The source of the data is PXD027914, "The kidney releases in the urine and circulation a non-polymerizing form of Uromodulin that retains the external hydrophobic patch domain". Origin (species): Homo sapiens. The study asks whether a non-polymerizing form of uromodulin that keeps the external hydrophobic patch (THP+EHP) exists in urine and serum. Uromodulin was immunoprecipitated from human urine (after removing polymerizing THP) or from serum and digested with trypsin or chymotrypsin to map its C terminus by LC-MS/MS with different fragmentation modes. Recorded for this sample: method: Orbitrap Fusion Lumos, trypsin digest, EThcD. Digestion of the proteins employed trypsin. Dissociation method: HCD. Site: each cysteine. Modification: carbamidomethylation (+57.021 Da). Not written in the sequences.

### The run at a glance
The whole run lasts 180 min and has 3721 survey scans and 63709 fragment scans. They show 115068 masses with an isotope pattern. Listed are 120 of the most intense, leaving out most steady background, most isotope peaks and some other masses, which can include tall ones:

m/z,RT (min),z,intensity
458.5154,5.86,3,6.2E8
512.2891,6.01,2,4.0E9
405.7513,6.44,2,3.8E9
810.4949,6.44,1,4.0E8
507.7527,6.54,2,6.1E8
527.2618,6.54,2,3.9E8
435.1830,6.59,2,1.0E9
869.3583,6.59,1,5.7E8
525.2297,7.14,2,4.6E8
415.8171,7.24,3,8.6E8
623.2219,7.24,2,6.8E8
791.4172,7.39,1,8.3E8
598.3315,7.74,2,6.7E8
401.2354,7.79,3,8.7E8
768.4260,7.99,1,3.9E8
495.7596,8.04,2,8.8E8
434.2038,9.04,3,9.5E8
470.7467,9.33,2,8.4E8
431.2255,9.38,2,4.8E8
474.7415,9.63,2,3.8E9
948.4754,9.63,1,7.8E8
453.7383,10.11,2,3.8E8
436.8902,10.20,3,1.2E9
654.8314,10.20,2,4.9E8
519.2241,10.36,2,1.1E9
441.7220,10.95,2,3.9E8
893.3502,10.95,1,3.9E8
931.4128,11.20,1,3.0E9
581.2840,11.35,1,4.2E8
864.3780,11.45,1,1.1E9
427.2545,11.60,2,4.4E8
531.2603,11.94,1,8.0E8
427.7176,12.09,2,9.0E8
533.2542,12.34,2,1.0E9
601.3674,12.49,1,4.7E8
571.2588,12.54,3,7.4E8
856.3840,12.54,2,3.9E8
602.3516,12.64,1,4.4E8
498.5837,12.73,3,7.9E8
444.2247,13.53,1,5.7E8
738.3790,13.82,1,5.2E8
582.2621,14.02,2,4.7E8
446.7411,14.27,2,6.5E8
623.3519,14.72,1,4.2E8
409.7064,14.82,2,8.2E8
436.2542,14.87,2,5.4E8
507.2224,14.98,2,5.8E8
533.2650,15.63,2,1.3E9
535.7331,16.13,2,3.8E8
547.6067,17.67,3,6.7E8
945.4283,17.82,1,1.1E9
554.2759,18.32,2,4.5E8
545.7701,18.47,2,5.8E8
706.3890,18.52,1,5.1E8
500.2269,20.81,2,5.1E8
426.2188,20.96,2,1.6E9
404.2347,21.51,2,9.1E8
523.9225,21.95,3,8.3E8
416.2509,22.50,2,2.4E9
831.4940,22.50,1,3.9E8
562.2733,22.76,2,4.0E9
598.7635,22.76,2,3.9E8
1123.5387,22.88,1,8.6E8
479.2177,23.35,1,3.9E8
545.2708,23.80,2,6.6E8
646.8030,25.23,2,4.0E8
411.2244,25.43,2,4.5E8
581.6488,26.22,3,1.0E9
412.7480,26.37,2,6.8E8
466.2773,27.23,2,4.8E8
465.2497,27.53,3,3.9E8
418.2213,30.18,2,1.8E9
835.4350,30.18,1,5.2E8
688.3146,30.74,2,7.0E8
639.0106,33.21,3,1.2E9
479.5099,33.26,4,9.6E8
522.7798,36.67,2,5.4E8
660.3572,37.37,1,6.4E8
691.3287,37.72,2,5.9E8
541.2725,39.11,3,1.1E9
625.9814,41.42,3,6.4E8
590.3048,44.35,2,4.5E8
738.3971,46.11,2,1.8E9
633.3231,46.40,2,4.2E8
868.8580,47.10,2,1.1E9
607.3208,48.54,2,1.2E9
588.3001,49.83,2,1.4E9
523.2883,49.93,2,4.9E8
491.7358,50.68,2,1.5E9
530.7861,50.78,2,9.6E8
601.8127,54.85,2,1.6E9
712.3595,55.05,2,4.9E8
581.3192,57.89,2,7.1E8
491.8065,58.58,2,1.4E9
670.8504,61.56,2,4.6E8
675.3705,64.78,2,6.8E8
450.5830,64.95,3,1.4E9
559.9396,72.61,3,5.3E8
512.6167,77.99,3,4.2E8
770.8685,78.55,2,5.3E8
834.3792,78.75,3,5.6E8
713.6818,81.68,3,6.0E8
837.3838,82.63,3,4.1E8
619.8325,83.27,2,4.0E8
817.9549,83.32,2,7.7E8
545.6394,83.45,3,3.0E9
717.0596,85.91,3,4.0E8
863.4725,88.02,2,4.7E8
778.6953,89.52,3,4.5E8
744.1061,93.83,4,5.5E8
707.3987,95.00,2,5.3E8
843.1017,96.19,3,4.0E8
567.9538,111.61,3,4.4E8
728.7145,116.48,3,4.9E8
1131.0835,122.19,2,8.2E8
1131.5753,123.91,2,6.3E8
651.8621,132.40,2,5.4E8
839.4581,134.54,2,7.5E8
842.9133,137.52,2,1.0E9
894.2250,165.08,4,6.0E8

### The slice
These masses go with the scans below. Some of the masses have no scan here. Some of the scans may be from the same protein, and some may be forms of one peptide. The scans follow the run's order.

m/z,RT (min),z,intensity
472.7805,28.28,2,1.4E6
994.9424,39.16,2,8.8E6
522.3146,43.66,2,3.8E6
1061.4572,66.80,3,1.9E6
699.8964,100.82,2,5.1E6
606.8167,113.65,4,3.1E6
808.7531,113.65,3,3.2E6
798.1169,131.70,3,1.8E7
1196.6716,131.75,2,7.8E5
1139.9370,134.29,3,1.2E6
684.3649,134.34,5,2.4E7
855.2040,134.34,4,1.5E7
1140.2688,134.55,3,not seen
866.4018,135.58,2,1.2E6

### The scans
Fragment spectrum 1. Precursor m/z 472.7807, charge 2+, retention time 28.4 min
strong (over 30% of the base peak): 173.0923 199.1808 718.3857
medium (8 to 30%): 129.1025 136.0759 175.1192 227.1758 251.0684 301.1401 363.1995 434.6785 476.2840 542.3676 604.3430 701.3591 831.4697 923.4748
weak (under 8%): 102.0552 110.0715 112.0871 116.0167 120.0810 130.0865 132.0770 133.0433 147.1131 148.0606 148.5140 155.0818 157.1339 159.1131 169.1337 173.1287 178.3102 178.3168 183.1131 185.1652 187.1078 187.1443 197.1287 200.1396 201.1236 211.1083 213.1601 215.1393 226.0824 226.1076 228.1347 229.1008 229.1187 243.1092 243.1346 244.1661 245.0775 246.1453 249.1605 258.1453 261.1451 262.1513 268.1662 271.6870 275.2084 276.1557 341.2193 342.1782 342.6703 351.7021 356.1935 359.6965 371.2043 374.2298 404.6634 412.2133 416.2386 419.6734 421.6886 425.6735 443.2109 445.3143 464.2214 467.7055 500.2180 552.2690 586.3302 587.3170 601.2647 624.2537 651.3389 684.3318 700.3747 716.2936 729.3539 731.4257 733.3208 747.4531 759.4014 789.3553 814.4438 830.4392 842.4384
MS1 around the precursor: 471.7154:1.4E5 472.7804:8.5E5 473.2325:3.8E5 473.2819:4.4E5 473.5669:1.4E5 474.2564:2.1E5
Matched peaks: 112.0871 [imm R-NH3] | 175.1192 [y1] | 187.1443 [internal LT-CO] | 197.1287 [internal LT-H2O] | 199.1808 [a2] | 200.1396 [internal LN-CO] | 215.1393 [internal LT] | 227.1758 [b2] | 228.1347 [internal LN] | 243.1092 [internal NQ] | 262.1513 [y2] | 341.2193 [b3] | 356.1935 [internal LNQ] | 359.6965 [y6^2+] | 363.1995 [y3] | 416.2386 [y7^2+] | 476.2840 [y4] | 586.3302 [y5-H2O] | 587.3170 [y5-NH3] | 604.3430 [y5] | 700.3747 [y6-H2O] | 701.3591 [y6-NH3] | 718.3857 [y6] | 814.4438 [y7-NH3] | 831.4697 [y7]
Top hit: ILNQLTSR
Match probability: 99%
Close rivals: none
From: Polymeric immunoglobulin receptor (PIGR, P01833)

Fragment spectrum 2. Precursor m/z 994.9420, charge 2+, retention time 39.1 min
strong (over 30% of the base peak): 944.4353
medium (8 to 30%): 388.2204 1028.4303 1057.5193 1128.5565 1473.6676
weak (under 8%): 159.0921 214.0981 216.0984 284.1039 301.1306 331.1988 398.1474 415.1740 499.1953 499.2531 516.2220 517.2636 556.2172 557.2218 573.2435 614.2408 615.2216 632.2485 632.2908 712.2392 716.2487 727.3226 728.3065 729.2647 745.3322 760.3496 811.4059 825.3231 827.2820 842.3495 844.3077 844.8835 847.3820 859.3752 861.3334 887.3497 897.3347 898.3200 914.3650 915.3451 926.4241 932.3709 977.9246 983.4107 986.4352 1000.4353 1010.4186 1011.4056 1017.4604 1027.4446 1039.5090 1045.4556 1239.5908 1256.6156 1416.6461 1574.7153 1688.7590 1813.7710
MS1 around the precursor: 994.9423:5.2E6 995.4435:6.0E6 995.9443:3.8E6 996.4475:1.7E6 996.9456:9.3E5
Matched peaks: 159.0921 [imm W] | 216.0984 [internal NT] | 284.1039 [b2-NH3] | 301.1306 [b2] | 331.1988 [y3] | 388.2204 [y4] | 398.1474 [b3-NH3] | 415.1740 [b3] | 499.1953 [b4-NH3] | 499.2531 [y5-H2O] | 516.2220 [b4] | 517.2636 [y5] | 556.2172 [b5-NH3] | 557.2218 [internal PSQDE] | 573.2435 [b5] | 614.2408 [internal PSQDEG] | 632.2908 [y6] | 716.2487 [b6-NH3] | 760.3496 [y7] | 844.3077 [b7-NH3] | 844.8835 [y16^2+] | 847.3820 [y8] | 861.3334 [b7] | 914.3650 [b8-H2O] | 915.3451 [b8-NH3] | 926.4241 [y9-H2O] | 932.3709 [b8] | 944.4353 [y9] | 986.4352 [parent-NH3^2+] | 1017.4604 [a9] | 1027.4446 [b9-H2O] | 1028.4303 [b9-NH3] | 1039.5090 [y10-H2O] | 1045.4556 [b9] | 1057.5193 [y10] | 1128.5565 [y11] | 1239.5908 [y12-NH3] | 1256.6156 [y12] | 1416.6461 [y13] | 1473.6676 [y14] | 1574.7153 [y15] | 1688.7590 [y16]
Top hit: WNNTGCQALPSQDEGPSK
Match probability: 99%
Close rivals: none
From: Polymeric immunoglobulin receptor (PIGR, P01833)

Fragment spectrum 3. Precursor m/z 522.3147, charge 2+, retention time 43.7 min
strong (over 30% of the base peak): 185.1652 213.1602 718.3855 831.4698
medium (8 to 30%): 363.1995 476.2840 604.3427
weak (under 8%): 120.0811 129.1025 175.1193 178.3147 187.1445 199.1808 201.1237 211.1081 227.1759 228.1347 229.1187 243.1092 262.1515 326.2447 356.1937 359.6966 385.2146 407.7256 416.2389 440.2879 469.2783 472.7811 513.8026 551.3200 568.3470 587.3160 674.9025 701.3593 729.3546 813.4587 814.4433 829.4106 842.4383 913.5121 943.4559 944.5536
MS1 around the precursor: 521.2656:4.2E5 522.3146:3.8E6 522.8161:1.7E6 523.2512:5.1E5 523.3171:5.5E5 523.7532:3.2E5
Relative to scan 1, the neutral mass is about 99.07 Da heavier. Recurring here: that scan's y2, y3, y4, y5, y6, y6^2+, y7 and y7^2+. Moved by the same mass: scan 1's b2 to 326.2447 (b3 here), b3 to 440.2879 (b4 here).
Matched peaks: 175.1193 [y1] | 185.1652 [a2] | 199.1808 [internal IL-CO] | 213.1602 [b2] | 227.1759 [internal IL] | 228.1347 [internal LN] | 243.1092 [internal NQ] | 262.1515 [y2] | 326.2447 [b3] | 356.1937 [internal LNQ] | 359.6966 [y6^2+] | 363.1995 [y3] | 407.7256 [y7-NH3^2+] | 416.2389 [y7^2+] | 440.2879 [b4] | 469.2783 [internal ILNQ] | 472.7811 [y8^2+] | 476.2840 [y4] | 513.8026 [parent-NH3^2+] | 551.3200 [b5-NH3] | 568.3470 [b5] | 587.3160 [y5-NH3] | 604.3427 [y5] | 701.3593 [y6-NH3] | 718.3855 [y6] | 813.4587 [y7-H2O] | 814.4433 [y7-NH3] | 831.4698 [y7] | 944.5536 [y8]
Top hit: VILNQLTSR
Match probability: 99%
Close rivals: none
From: Polymeric immunoglobulin receptor (PIGR, P01833)

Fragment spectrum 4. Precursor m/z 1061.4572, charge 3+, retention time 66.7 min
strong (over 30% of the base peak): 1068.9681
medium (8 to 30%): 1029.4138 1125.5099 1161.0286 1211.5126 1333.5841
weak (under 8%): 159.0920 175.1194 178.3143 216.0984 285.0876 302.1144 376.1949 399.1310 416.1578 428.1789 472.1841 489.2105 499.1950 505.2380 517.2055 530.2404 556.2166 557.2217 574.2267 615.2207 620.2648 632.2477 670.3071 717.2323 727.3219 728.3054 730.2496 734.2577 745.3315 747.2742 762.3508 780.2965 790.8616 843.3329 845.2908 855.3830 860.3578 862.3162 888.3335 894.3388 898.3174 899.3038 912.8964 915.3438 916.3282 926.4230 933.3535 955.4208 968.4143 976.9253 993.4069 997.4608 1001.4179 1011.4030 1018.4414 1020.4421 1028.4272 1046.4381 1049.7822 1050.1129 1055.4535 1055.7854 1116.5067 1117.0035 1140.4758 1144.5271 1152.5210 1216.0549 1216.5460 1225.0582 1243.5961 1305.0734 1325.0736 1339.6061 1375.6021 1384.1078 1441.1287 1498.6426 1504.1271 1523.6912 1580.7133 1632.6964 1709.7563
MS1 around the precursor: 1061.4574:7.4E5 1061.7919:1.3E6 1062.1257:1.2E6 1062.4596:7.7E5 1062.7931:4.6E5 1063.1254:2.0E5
Matched peaks: 159.0920 [imm W] | 175.1194 [y1] | 216.0984 [internal NT] | 285.0876 [b2-NH3] | 302.1144 [b2] | 376.1949 [y3] | 399.1310 [b3-NH3] | 416.1578 [b3] | 428.1789 [internal PSQD] | 489.2105 [a4] | 499.1950 [b4-H2O] | 505.2380 [y4] | 517.2055 [b4] | 556.2166 [b5-H2O] | 557.2217 [internal PSQDE] | 574.2267 [b5] | 620.2648 [y5] | 670.3071 [y11^2+] | 717.2323 [b6-NH3] | 734.2577 [b6] | 762.3508 [y13^2+] | 780.2965 [y6] | 790.8616 [y14^2+] | 845.2908 [b7-NH3] | 855.3830 [y15^2+] | 862.3162 [b7] | 894.3388 [y7] | 912.8964 [y16^2+] | 915.3438 [b8-H2O] | 916.3282 [b8-NH3] | 933.3535 [b8] | 968.4143 [y17-NH3^2+] | 976.9253 [y17^2+] | 993.4069 [y8] | 1018.4414 [a9] | 1020.4421 [y18^2+] | 1028.4272 [b9-H2O] | 1029.4138 [b9-NH3] | 1046.4381 [b9] | 1055.4535 [parent-H2O^3+] | 1055.7854 [parent-NH3^3+] | 1068.9681 [y19^2+] | 1116.5067 [y20-H2O^2+] | 1117.0035 [y20-NH3^2+] | 1125.5099 [y20^2+] | 1140.4758 [y9] | 1152.5210 [y21-NH3^2+] | 1161.0286 [y21^2+] | 1211.5126 [y10] | 1216.0549 [y22-H2O^2+] | 1216.5460 [y22-NH3^2+] | 1225.0582 [y22^2+] | 1305.0734 [y23^2+] | 1325.0736 [y24-NH3^2+] | 1333.5841 [y24^2+] | 1339.6061 [y11] | 1375.6021 [y25-NH3^2+] | 1384.1078 [y25^2+] | 1441.1287 [y26^2+] | 1498.6426 [y27^2+] | 1523.6912 [y13] | 1580.7133 [y14] | 1709.7563 [y15]
Top hit: WN(+0.98)NTGCQALPSQDEGPSKAFVNCDENSR
Match probability: 98%
Close rivals: none
From: Polymeric immunoglobulin receptor (PIGR, P01833)

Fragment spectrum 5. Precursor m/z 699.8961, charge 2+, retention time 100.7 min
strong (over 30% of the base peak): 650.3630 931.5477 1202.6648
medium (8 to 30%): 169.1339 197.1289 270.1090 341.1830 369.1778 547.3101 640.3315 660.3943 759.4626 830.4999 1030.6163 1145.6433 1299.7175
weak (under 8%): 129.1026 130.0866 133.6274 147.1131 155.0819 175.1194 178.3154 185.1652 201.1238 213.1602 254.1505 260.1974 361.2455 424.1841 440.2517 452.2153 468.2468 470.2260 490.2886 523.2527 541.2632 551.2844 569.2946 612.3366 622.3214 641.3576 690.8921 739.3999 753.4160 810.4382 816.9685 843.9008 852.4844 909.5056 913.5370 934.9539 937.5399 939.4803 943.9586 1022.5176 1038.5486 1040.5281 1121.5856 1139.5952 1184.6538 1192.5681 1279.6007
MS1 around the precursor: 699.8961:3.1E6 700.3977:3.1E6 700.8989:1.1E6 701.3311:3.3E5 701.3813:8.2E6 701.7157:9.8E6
Matched peaks: 129.1026 [y1-H2O] | 130.0866 [y1-NH3] | 147.1131 [y1] | 155.0819 [internal PG] | 169.1339 [a2] | 185.1652 [internal VL-CO] | 197.1289 [b2] | 201.1238 [internal VT] | 213.1602 [internal VL] | 254.1505 [b3] | 260.1974 [y2] | 270.1090 [internal PGN(+0.98)] | 341.1830 [a4] | 361.2455 [y3] | 369.1778 [b4] | 440.2517 [a5] | 468.2468 [b5] | 470.2260 [internal PGN(+0.98)VT] | 490.2886 [y4] | 541.2632 [internal PGN(+0.98)VTA] | 547.3101 [y5] | 551.2844 [b6-H2O] | 569.2946 [b6] | 612.3366 [a7] | 622.3214 [b7-H2O] | 640.3315 [b7] | 641.3576 [y13-H2O^2+] | 650.3630 [y13^2+] | 660.3943 [y6] | 690.8921 [parent-H2O^2+] | 739.3999 [b8] | 759.4626 [y7] | 830.4999 [y8] | 852.4844 [b9] | 909.5056 [b10] | 913.5370 [y9-H2O] | 931.5477 [y9] | 1030.6163 [y10] | 1038.5486 [b11] | 1121.5856 [b12-H2O] | 1139.5952 [b12] | 1145.6433 [y11] | 1184.6538 [y12-H2O] | 1202.6648 [y12] | 1299.7175 [y13]
Top hit: VPGN(+0.98)VTAVLGETLK
Match probability: 99%
Close rivals: none
From: Polymeric immunoglobulin receptor (PIGR, P01833)

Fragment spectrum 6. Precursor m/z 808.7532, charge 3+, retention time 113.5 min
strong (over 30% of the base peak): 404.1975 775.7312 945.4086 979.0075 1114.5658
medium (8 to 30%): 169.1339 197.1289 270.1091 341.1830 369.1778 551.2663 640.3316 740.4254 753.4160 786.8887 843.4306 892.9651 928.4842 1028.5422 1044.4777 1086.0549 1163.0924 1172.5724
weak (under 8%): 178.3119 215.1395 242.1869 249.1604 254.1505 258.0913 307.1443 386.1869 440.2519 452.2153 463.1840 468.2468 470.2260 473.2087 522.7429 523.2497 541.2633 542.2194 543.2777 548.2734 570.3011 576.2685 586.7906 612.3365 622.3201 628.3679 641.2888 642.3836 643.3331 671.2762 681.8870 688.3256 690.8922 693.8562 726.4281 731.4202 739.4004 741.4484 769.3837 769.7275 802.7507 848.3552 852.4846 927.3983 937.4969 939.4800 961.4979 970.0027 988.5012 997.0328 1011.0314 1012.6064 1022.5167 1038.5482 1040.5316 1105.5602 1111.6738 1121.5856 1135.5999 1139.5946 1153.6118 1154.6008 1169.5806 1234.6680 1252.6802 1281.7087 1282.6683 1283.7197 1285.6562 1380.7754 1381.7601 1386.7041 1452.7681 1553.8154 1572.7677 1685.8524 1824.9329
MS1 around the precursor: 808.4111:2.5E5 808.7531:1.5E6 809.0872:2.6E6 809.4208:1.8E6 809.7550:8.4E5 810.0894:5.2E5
Relative to scan 5, this peptide measures about 1025.46 Da heavier. The peaks in common include scan 5's b3, b4, b5, b7, b8, b9, b11 and b12. Moved by the same mass: scan 5's y1 to 1172.5724 (y9 here), y2 to 1285.6562 (y10 here), y3 to 1386.7041 (y11 here), y5 to 1572.7677 (y13 here), y6 to 1685.8524 (y14 here).
Matched peaks: 169.1339 [a2] | 197.1289 [b2] | 215.1395 [internal TL] | 242.1869 [internal LK] | 254.1505 [b3] | 258.0913 [internal PC] | 270.1091 [internal PGN(+0.98)] | 307.1443 [y2] | 341.1830 [a4] | 369.1778 [b4] | 386.1869 [y3-H2O] | 404.1975 [y3] | 440.2519 [a5] | 468.2468 [b5] | 470.2260 [internal PGN(+0.98)VT] | 473.2087 [y7^2+] | 522.7429 [y8^2+] | 541.2633 [internal PGN(+0.98)VTA] | 542.2194 [internal PCHF] | 551.2663 [y4] | 586.7906 [y9^2+] | 612.3365 [a7] | 622.3201 [b7-H2O] | 640.3316 [b7] | 643.3331 [y10^2+] | 681.8870 [b14-H2O^2+] | 688.3256 [y5] | 690.8922 [b14^2+] | 693.8562 [y11^2+] | 731.4202 [b15-H2O^2+] | 739.4004 [b8] | 740.4254 [b15^2+] | 775.7312 [y21^3+] | 786.8887 [y13^2+] | 802.7507 [parent-H2O^3+] | 843.4306 [y14^2+] | 848.3552 [y6] | 852.4846 [b9] | 892.9651 [y15^2+] | 928.4842 [y16^2+] | 937.4969 [b18^2+] | 945.4086 [y7] | 970.0027 [y17-H2O^2+] | 979.0075 [y17^2+] | 1011.0314 [b19^2+] | 1028.5422 [y18^2+] | 1038.5482 [b11] | 1044.4777 [y8] | 1086.0549 [y19^2+] | 1105.5602 [y20-H2O^2+] | 1114.5658 [y20^2+] | 1121.5856 [b12-H2O] | 1139.5946 [b12] | 1163.0924 [y21^2+] | 1172.5724 [y9] | 1234.6680 [b13-H2O] | 1252.6802 [b13] | 1285.6562 [y10] | 1380.7754 [b14] | 1386.7041 [y11] | 1572.7677 [y13] | 1685.8524 [y14]
Top hit: VPGN(+0.98)VTAVLGETLKVPCHFPCK
Match probability: 99%
Close rivals: none
From: Polymeric immunoglobulin receptor (PIGR, P01833)

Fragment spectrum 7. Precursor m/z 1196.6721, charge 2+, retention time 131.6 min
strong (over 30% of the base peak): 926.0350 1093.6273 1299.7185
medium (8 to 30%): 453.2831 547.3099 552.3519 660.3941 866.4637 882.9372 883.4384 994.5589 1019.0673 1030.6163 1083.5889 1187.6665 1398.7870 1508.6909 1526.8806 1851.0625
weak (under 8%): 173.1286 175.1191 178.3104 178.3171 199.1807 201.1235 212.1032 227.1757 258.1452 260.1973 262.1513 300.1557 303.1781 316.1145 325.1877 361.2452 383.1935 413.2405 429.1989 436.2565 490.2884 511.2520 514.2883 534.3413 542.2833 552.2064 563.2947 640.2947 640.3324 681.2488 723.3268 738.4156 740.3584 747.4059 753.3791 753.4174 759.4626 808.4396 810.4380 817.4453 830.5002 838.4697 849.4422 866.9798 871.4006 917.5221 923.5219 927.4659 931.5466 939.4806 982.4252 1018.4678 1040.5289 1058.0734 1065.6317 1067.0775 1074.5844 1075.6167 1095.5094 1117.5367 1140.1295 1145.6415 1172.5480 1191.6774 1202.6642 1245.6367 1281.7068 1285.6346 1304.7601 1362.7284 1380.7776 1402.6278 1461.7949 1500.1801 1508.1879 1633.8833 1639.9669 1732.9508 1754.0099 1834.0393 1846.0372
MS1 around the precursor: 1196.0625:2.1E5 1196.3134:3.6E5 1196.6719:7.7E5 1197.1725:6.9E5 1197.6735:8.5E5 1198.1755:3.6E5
Relative to scan 5, the neutral mass is about 993.55 Da heavier. Recurring here: scan 5's y6, y7, y8, y9, y10, y11, y12 and y13. Moved by the same mass: that scan's b4 to 1362.7284 (b13 here), b5 to 1461.7949 (b14 here), b7 to 1633.8833 (b16 here), b8 to 1732.9508 (b17 here), b9 to 1846.0372 (b18 here).
Matched peaks: 173.1286 [internal VT-CO] | 199.1807 [a2] | 201.1235 [internal VT] | 212.1032 [internal PN] | 227.1757 [b2] | 260.1973 [y2] | 300.1557 [internal IEG] | 316.1145 [internal EGE] | 325.1877 [internal PNL] | 361.2452 [y3] | 413.2405 [b4] | 429.1989 [internal IEGE] | 453.2831 [internal PNLK] | 490.2884 [y4] | 514.2883 [a5] | 542.2833 [b5] | 547.3099 [y5] | 552.3519 [internal PNLKV] | 660.3941 [y6] | 753.3791 [b7] | 759.4626 [y7] | 808.4396 [b16-H2O^2+] | 817.4453 [b16^2+] | 830.5002 [y8] | 838.4697 [a8] | 849.4422 [b8-NH3] | 866.4637 [b8] | 866.9798 [b17^2+] | 917.5221 [y18-NH3^2+] | 923.5219 [b18^2+] | 926.0350 [y18^2+] | 931.5466 [y9] | 994.5589 [b9] | 1019.0673 [y20^2+] | 1030.6163 [y10] | 1058.0734 [b21-H2O^2+] | 1065.6317 [a10] | 1067.0775 [b21^2+] | 1074.5844 [y21-H2O^2+] | 1075.6167 [b10-H2O] | 1083.5889 [y21^2+] | 1093.6273 [b10] | 1140.1295 [y22^2+] | 1145.6415 [y11] | 1187.6665 [parent-H2O^2+] | 1202.6642 [y12] | 1281.7068 [y13-H2O] | 1299.7185 [y13] | 1362.7284 [b13] | 1380.7776 [y14-H2O] | 1398.7870 [y14] | 1461.7949 [b14] | 1526.8806 [y15] | 1633.8833 [b16] | 1639.9669 [y16] | 1732.9508 [b17] | 1754.0099 [y17] | 1834.0393 [y18-NH3] | 1846.0372 [b18] | 1851.0625 [y18]
Top hit: IIEGEPNLKVPGN(+0.98)VTAVLGETLK
Match probability: 99%
Close rivals: none
From: Polymeric immunoglobulin receptor (PIGR, P01833)

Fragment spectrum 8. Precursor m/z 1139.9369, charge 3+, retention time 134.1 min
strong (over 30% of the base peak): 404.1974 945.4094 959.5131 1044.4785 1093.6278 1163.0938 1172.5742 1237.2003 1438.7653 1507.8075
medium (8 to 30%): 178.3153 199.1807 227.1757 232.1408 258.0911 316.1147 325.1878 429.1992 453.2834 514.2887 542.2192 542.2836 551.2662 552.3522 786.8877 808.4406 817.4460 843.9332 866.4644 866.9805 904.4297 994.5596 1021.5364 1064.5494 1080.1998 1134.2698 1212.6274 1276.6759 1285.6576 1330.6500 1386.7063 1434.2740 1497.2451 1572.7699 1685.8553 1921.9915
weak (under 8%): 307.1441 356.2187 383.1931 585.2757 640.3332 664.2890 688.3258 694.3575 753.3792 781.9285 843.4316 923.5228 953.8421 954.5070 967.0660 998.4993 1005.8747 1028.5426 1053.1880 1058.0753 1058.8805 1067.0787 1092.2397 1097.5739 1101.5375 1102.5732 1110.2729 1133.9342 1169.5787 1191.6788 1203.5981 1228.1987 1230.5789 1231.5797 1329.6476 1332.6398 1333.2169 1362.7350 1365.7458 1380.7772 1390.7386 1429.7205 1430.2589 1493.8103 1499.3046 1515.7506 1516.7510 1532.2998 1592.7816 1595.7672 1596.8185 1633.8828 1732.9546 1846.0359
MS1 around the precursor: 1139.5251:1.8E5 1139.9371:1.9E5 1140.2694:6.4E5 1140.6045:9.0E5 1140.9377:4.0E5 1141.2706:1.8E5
Compared with scan 6, this peptide measures about 993.55 Da heavier. Recurring here: that scan's y10, y11, y13, y13^2+, y14, y14^2+, y18^2+ and y21^2+. Shifted by that mass, divided by the ion's charge: scan 6's b4 to 1362.7350 (b13 here), b7 to 1633.8828 (b16 here), b8 to 1732.9546 (b17 here), b9 to 1846.0359 (b18 here), b15^2+ to 1237.2003 (b24^2+ here).
Matched peaks: 199.1807 [a2] | 227.1757 [b2] | 258.0911 [internal PC] | 307.1441 [y2] | 316.1147 [internal EGE] | 325.1878 [internal PNL] | 356.2187 [b3] | 404.1974 [y3] | 429.1992 [internal IEGE] | 453.2834 [internal PNLK] | 514.2887 [a5] | 542.2192 [internal PCHF] | 542.2836 [b5] | 551.2662 [y4] | 552.3522 [internal PNLKV] | 688.3258 [y5] | 753.3792 [b7] | 781.9285 [b15^2+] | 786.8877 [y13^2+] | 808.4406 [b16-H2O^2+] | 817.4460 [b16^2+] | 843.4316 [y14^2+] | 843.9332 [y14^2+ M+1] | 866.4644 [b8] | 866.9805 [b17^2+] | 923.5228 [b18^2+] | 945.4094 [y7] | 994.5596 [b9] | 1021.5364 [y28^3+] | 1028.5426 [y18^2+] | 1044.4785 [y8] | 1058.0753 [b21-H2O^2+] | 1064.5494 [y29^3+] | 1067.0787 [b21^2+] | 1093.6278 [b10] | 1133.9342 [parent-H2O^3+] | 1134.2698 [parent-NH3^3+] | 1163.0938 [y21^2+] | 1172.5742 [y9] | 1212.6274 [y22^2+] | 1228.1987 [b24-H2O^2+] | 1237.2003 [b24^2+] | 1276.6759 [y23^2+] | 1285.6576 [y10] | 1333.2169 [y24^2+] | 1362.7350 [b13] | 1365.7458 [b26^2+] | 1386.7063 [y11] | 1430.2589 [y26-NH3^2+] | 1434.2740 [b27^2+] | 1438.7653 [y26^2+] | 1499.3046 [b28-NH3^2+] | 1507.8075 [b28^2+] | 1515.7506 [y12] | 1516.7510 [y12 M+1] | 1572.7699 [y13] | 1633.8828 [b16] | 1685.8553 [y14] | 1732.9546 [b17] | 1846.0359 [b18]
Top hit: IIEGEPNLKVPGN(+0.98)VTAVLGETLKVPCHFPCK
Match probability: 95%
Close rivals: none
From: Polymeric immunoglobulin receptor (PIGR, P01833)

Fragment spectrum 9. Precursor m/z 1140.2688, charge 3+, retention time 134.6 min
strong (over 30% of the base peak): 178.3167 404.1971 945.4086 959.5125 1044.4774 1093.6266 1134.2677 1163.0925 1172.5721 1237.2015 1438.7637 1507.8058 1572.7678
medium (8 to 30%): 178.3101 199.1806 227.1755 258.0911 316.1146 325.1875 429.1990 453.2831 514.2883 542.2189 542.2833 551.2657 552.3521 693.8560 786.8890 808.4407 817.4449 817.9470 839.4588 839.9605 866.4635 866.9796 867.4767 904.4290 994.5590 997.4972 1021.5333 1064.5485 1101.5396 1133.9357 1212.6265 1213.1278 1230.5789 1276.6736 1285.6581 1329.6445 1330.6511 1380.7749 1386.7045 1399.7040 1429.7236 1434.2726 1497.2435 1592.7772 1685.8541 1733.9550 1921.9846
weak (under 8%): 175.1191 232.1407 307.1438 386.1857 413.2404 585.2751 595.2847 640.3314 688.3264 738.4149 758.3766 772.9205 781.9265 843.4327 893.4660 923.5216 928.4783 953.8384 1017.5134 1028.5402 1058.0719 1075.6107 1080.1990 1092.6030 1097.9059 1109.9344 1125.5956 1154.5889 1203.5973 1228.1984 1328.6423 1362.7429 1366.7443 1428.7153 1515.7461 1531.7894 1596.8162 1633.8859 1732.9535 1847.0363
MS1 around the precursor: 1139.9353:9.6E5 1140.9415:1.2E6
Matched peaks: 199.1806 [a2] | 227.1755 [b2] | 258.0911 [internal PC] | 307.1438 [y2] | 316.1146 [internal EGE] | 325.1875 [internal PNL] | 386.1857 [y3-H2O] | 404.1971 [y3] | 413.2404 [b4] | 429.1990 [internal IEGE] | 453.2831 [internal PNLK] | 514.2883 [a5] | 542.2189 [internal PCHF] | 542.2833 [b5] | 551.2657 [y4] | 552.3521 [internal PNLKV] | 688.3264 [y5] | 693.8560 [y11^2+] | 758.3766 [y12^2+] | 772.9205 [b15-H2O^2+] | 781.9265 [b15^2+] | 786.8890 [y13^2+] | 808.4407 [b16-H2O^2+] | 817.4449 [b16^2+] | 817.9470 [b16^2+ M+1] | 843.4327 [y14^2+] | 866.4635 [b8] | 866.9796 [b17^2+] | 867.4767 [b17^2+ M+1] | 923.5216 [b18^2+] | 928.4783 [y16^2+] | 945.4086 [y7] | 994.5590 [b9] | 1021.5333 [y28^3+] | 1028.5402 [y18^2+] | 1044.4774 [y8] | 1058.0719 [b21-H2O^2+] | 1064.5485 [y29^3+] | 1075.6107 [b10-H2O] | 1093.6266 [b10] | 1133.9357 [parent-H2O^3+] | 1134.2677 [parent-NH3^3+] | 1154.5889 [y21-NH3^2+] | 1163.0925 [y21^2+] | 1172.5721 [y9] | 1212.6265 [y22^2+] | 1213.1278 [y22^2+ M+1] | 1228.1984 [b24-H2O^2+] | 1237.2015 [b24^2+] | 1276.6736 [y23^2+] | 1285.6581 [y10] | 1386.7045 [y11] | 1434.2726 [b27^2+] | 1438.7637 [y26^2+] | 1507.8058 [b28^2+] | 1515.7461 [y12] | 1531.7894 [y28^2+] | 1572.7678 [y13] | 1633.8859 [b16] | 1685.8541 [y14] | 1732.9535 [b17] | 1733.9550 [b17 M+1]
Top hit: IIEGEPNLKVPGN(+0.98)VTAVLGETLKVPCHFPCK selected as M+1
Match probability: 90%
Close rivals: none
From: Polymeric immunoglobulin receptor (PIGR, P01833)

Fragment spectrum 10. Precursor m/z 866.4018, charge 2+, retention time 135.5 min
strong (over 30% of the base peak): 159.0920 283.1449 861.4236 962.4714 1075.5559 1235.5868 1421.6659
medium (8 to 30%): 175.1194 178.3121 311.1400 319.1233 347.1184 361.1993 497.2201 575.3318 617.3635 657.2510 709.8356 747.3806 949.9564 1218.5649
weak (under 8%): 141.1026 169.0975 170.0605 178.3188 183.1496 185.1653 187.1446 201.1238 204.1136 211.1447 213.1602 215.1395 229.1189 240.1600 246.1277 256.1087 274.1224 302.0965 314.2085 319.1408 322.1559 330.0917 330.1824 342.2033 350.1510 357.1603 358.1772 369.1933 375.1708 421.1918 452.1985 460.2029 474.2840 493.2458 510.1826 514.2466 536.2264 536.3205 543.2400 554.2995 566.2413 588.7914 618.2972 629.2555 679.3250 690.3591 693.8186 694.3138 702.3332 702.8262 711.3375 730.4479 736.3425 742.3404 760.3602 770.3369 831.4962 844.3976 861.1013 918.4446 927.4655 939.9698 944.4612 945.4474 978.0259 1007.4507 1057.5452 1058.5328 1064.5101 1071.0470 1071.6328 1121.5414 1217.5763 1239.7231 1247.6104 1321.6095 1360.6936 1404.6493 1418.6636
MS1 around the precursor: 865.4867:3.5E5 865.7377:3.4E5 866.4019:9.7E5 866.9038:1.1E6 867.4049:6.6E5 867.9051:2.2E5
Matched peaks: 159.0920 [imm W] | 175.1194 [y1] | 187.1446 [internal LT-CO] | 215.1395 [internal LT] | 246.1277 [internal CL-CO] | 274.1224 [internal CL] | 283.1449 [a2] | 311.1400 [b2] | 319.1233 [internal WC-CO] | 322.1559 [internal YW-CO] | 347.1184 [internal WC] | 350.1510 [internal YW] | 357.1603 [internal CLT-H2O] | 361.1993 [y2] | 375.1708 [internal CLT] | 460.2029 [internal WCL] | 474.2840 [y3] | 497.2201 [b3] | 510.1826 [internal YWC] | 575.3318 [y4] | 618.2972 [y10^2+] | 629.2555 [a4] | 657.2510 [b4] | 690.3591 [y5] | 702.3332 [y11-H2O^2+] | 702.8262 [y11-NH3^2+] | 711.3375 [y11^2+] | 742.3404 [a5] | 747.3806 [y6] | 770.3369 [b5] | 844.3976 [y7-NH3] | 861.4236 [y7] | 944.4612 [y8-H2O] | 945.4474 [y8-NH3] | 962.4714 [y8] | 1057.5452 [y9-H2O] | 1058.5328 [y9-NH3] | 1075.5559 [y9] | 1217.5763 [y10-H2O] | 1218.5649 [y10-NH3] | 1235.5868 [y10] | 1404.6493 [y11-NH3] | 1421.6659 [y11]
Top hit: FYWCLTNGDTLWR
Match probability: 99%
Close rivals: none
From: Polymeric immunoglobulin receptor (PIGR, P01833)

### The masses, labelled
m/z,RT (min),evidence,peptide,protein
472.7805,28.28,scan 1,ILNQLTSR,PIGR
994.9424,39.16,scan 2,WNNTGCQALPSQDEGPSK,PIGR
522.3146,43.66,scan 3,VILNQLTSR,PIGR
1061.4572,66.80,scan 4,WN(+0.98)NTGCQALPSQDEGPSKAFVNCDENSR,PIGR
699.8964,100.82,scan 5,VPGN(+0.98)VTAVLGETLK,PIGR
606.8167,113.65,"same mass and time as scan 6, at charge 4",VPGN(+0.98)VTAVLGETLKVPCHFPCK,PIGR
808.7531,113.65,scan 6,VPGN(+0.98)VTAVLGETLKVPCHFPCK,PIGR
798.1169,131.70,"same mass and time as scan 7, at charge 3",IIEGEPNLKVPGN(+0.98)VTAVLGETLK,PIGR
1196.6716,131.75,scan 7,IIEGEPNLKVPGN(+0.98)VTAVLGETLK,PIGR
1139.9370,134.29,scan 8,IIEGEPNLKVPGN(+0.98)VTAVLGETLKVPCHFPCK,PIGR
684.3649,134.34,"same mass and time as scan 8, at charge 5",IIEGEPNLKVPGN(+0.98)VTAVLGETLKVPCHFPCK,PIGR
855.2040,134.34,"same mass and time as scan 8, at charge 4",IIEGEPNLKVPGN(+0.98)VTAVLGETLKVPCHFPCK,PIGR
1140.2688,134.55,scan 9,IIEGEPNLKVPGN(+0.98)VTAVLGETLKVPCHFPCK selected as M+1,PIGR
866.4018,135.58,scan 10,FYWCLTNGDTLWR,PIGR

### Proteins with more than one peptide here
- Scans 1, 2, 3, 4, 5, 6, 7, 8, 9 and 10: 9 peptides of Polymeric immunoglobulin receptor (PIGR, P01833). These scans cover residues 426-434, 438-450, 457-487 and 498-525 of its 764 residues.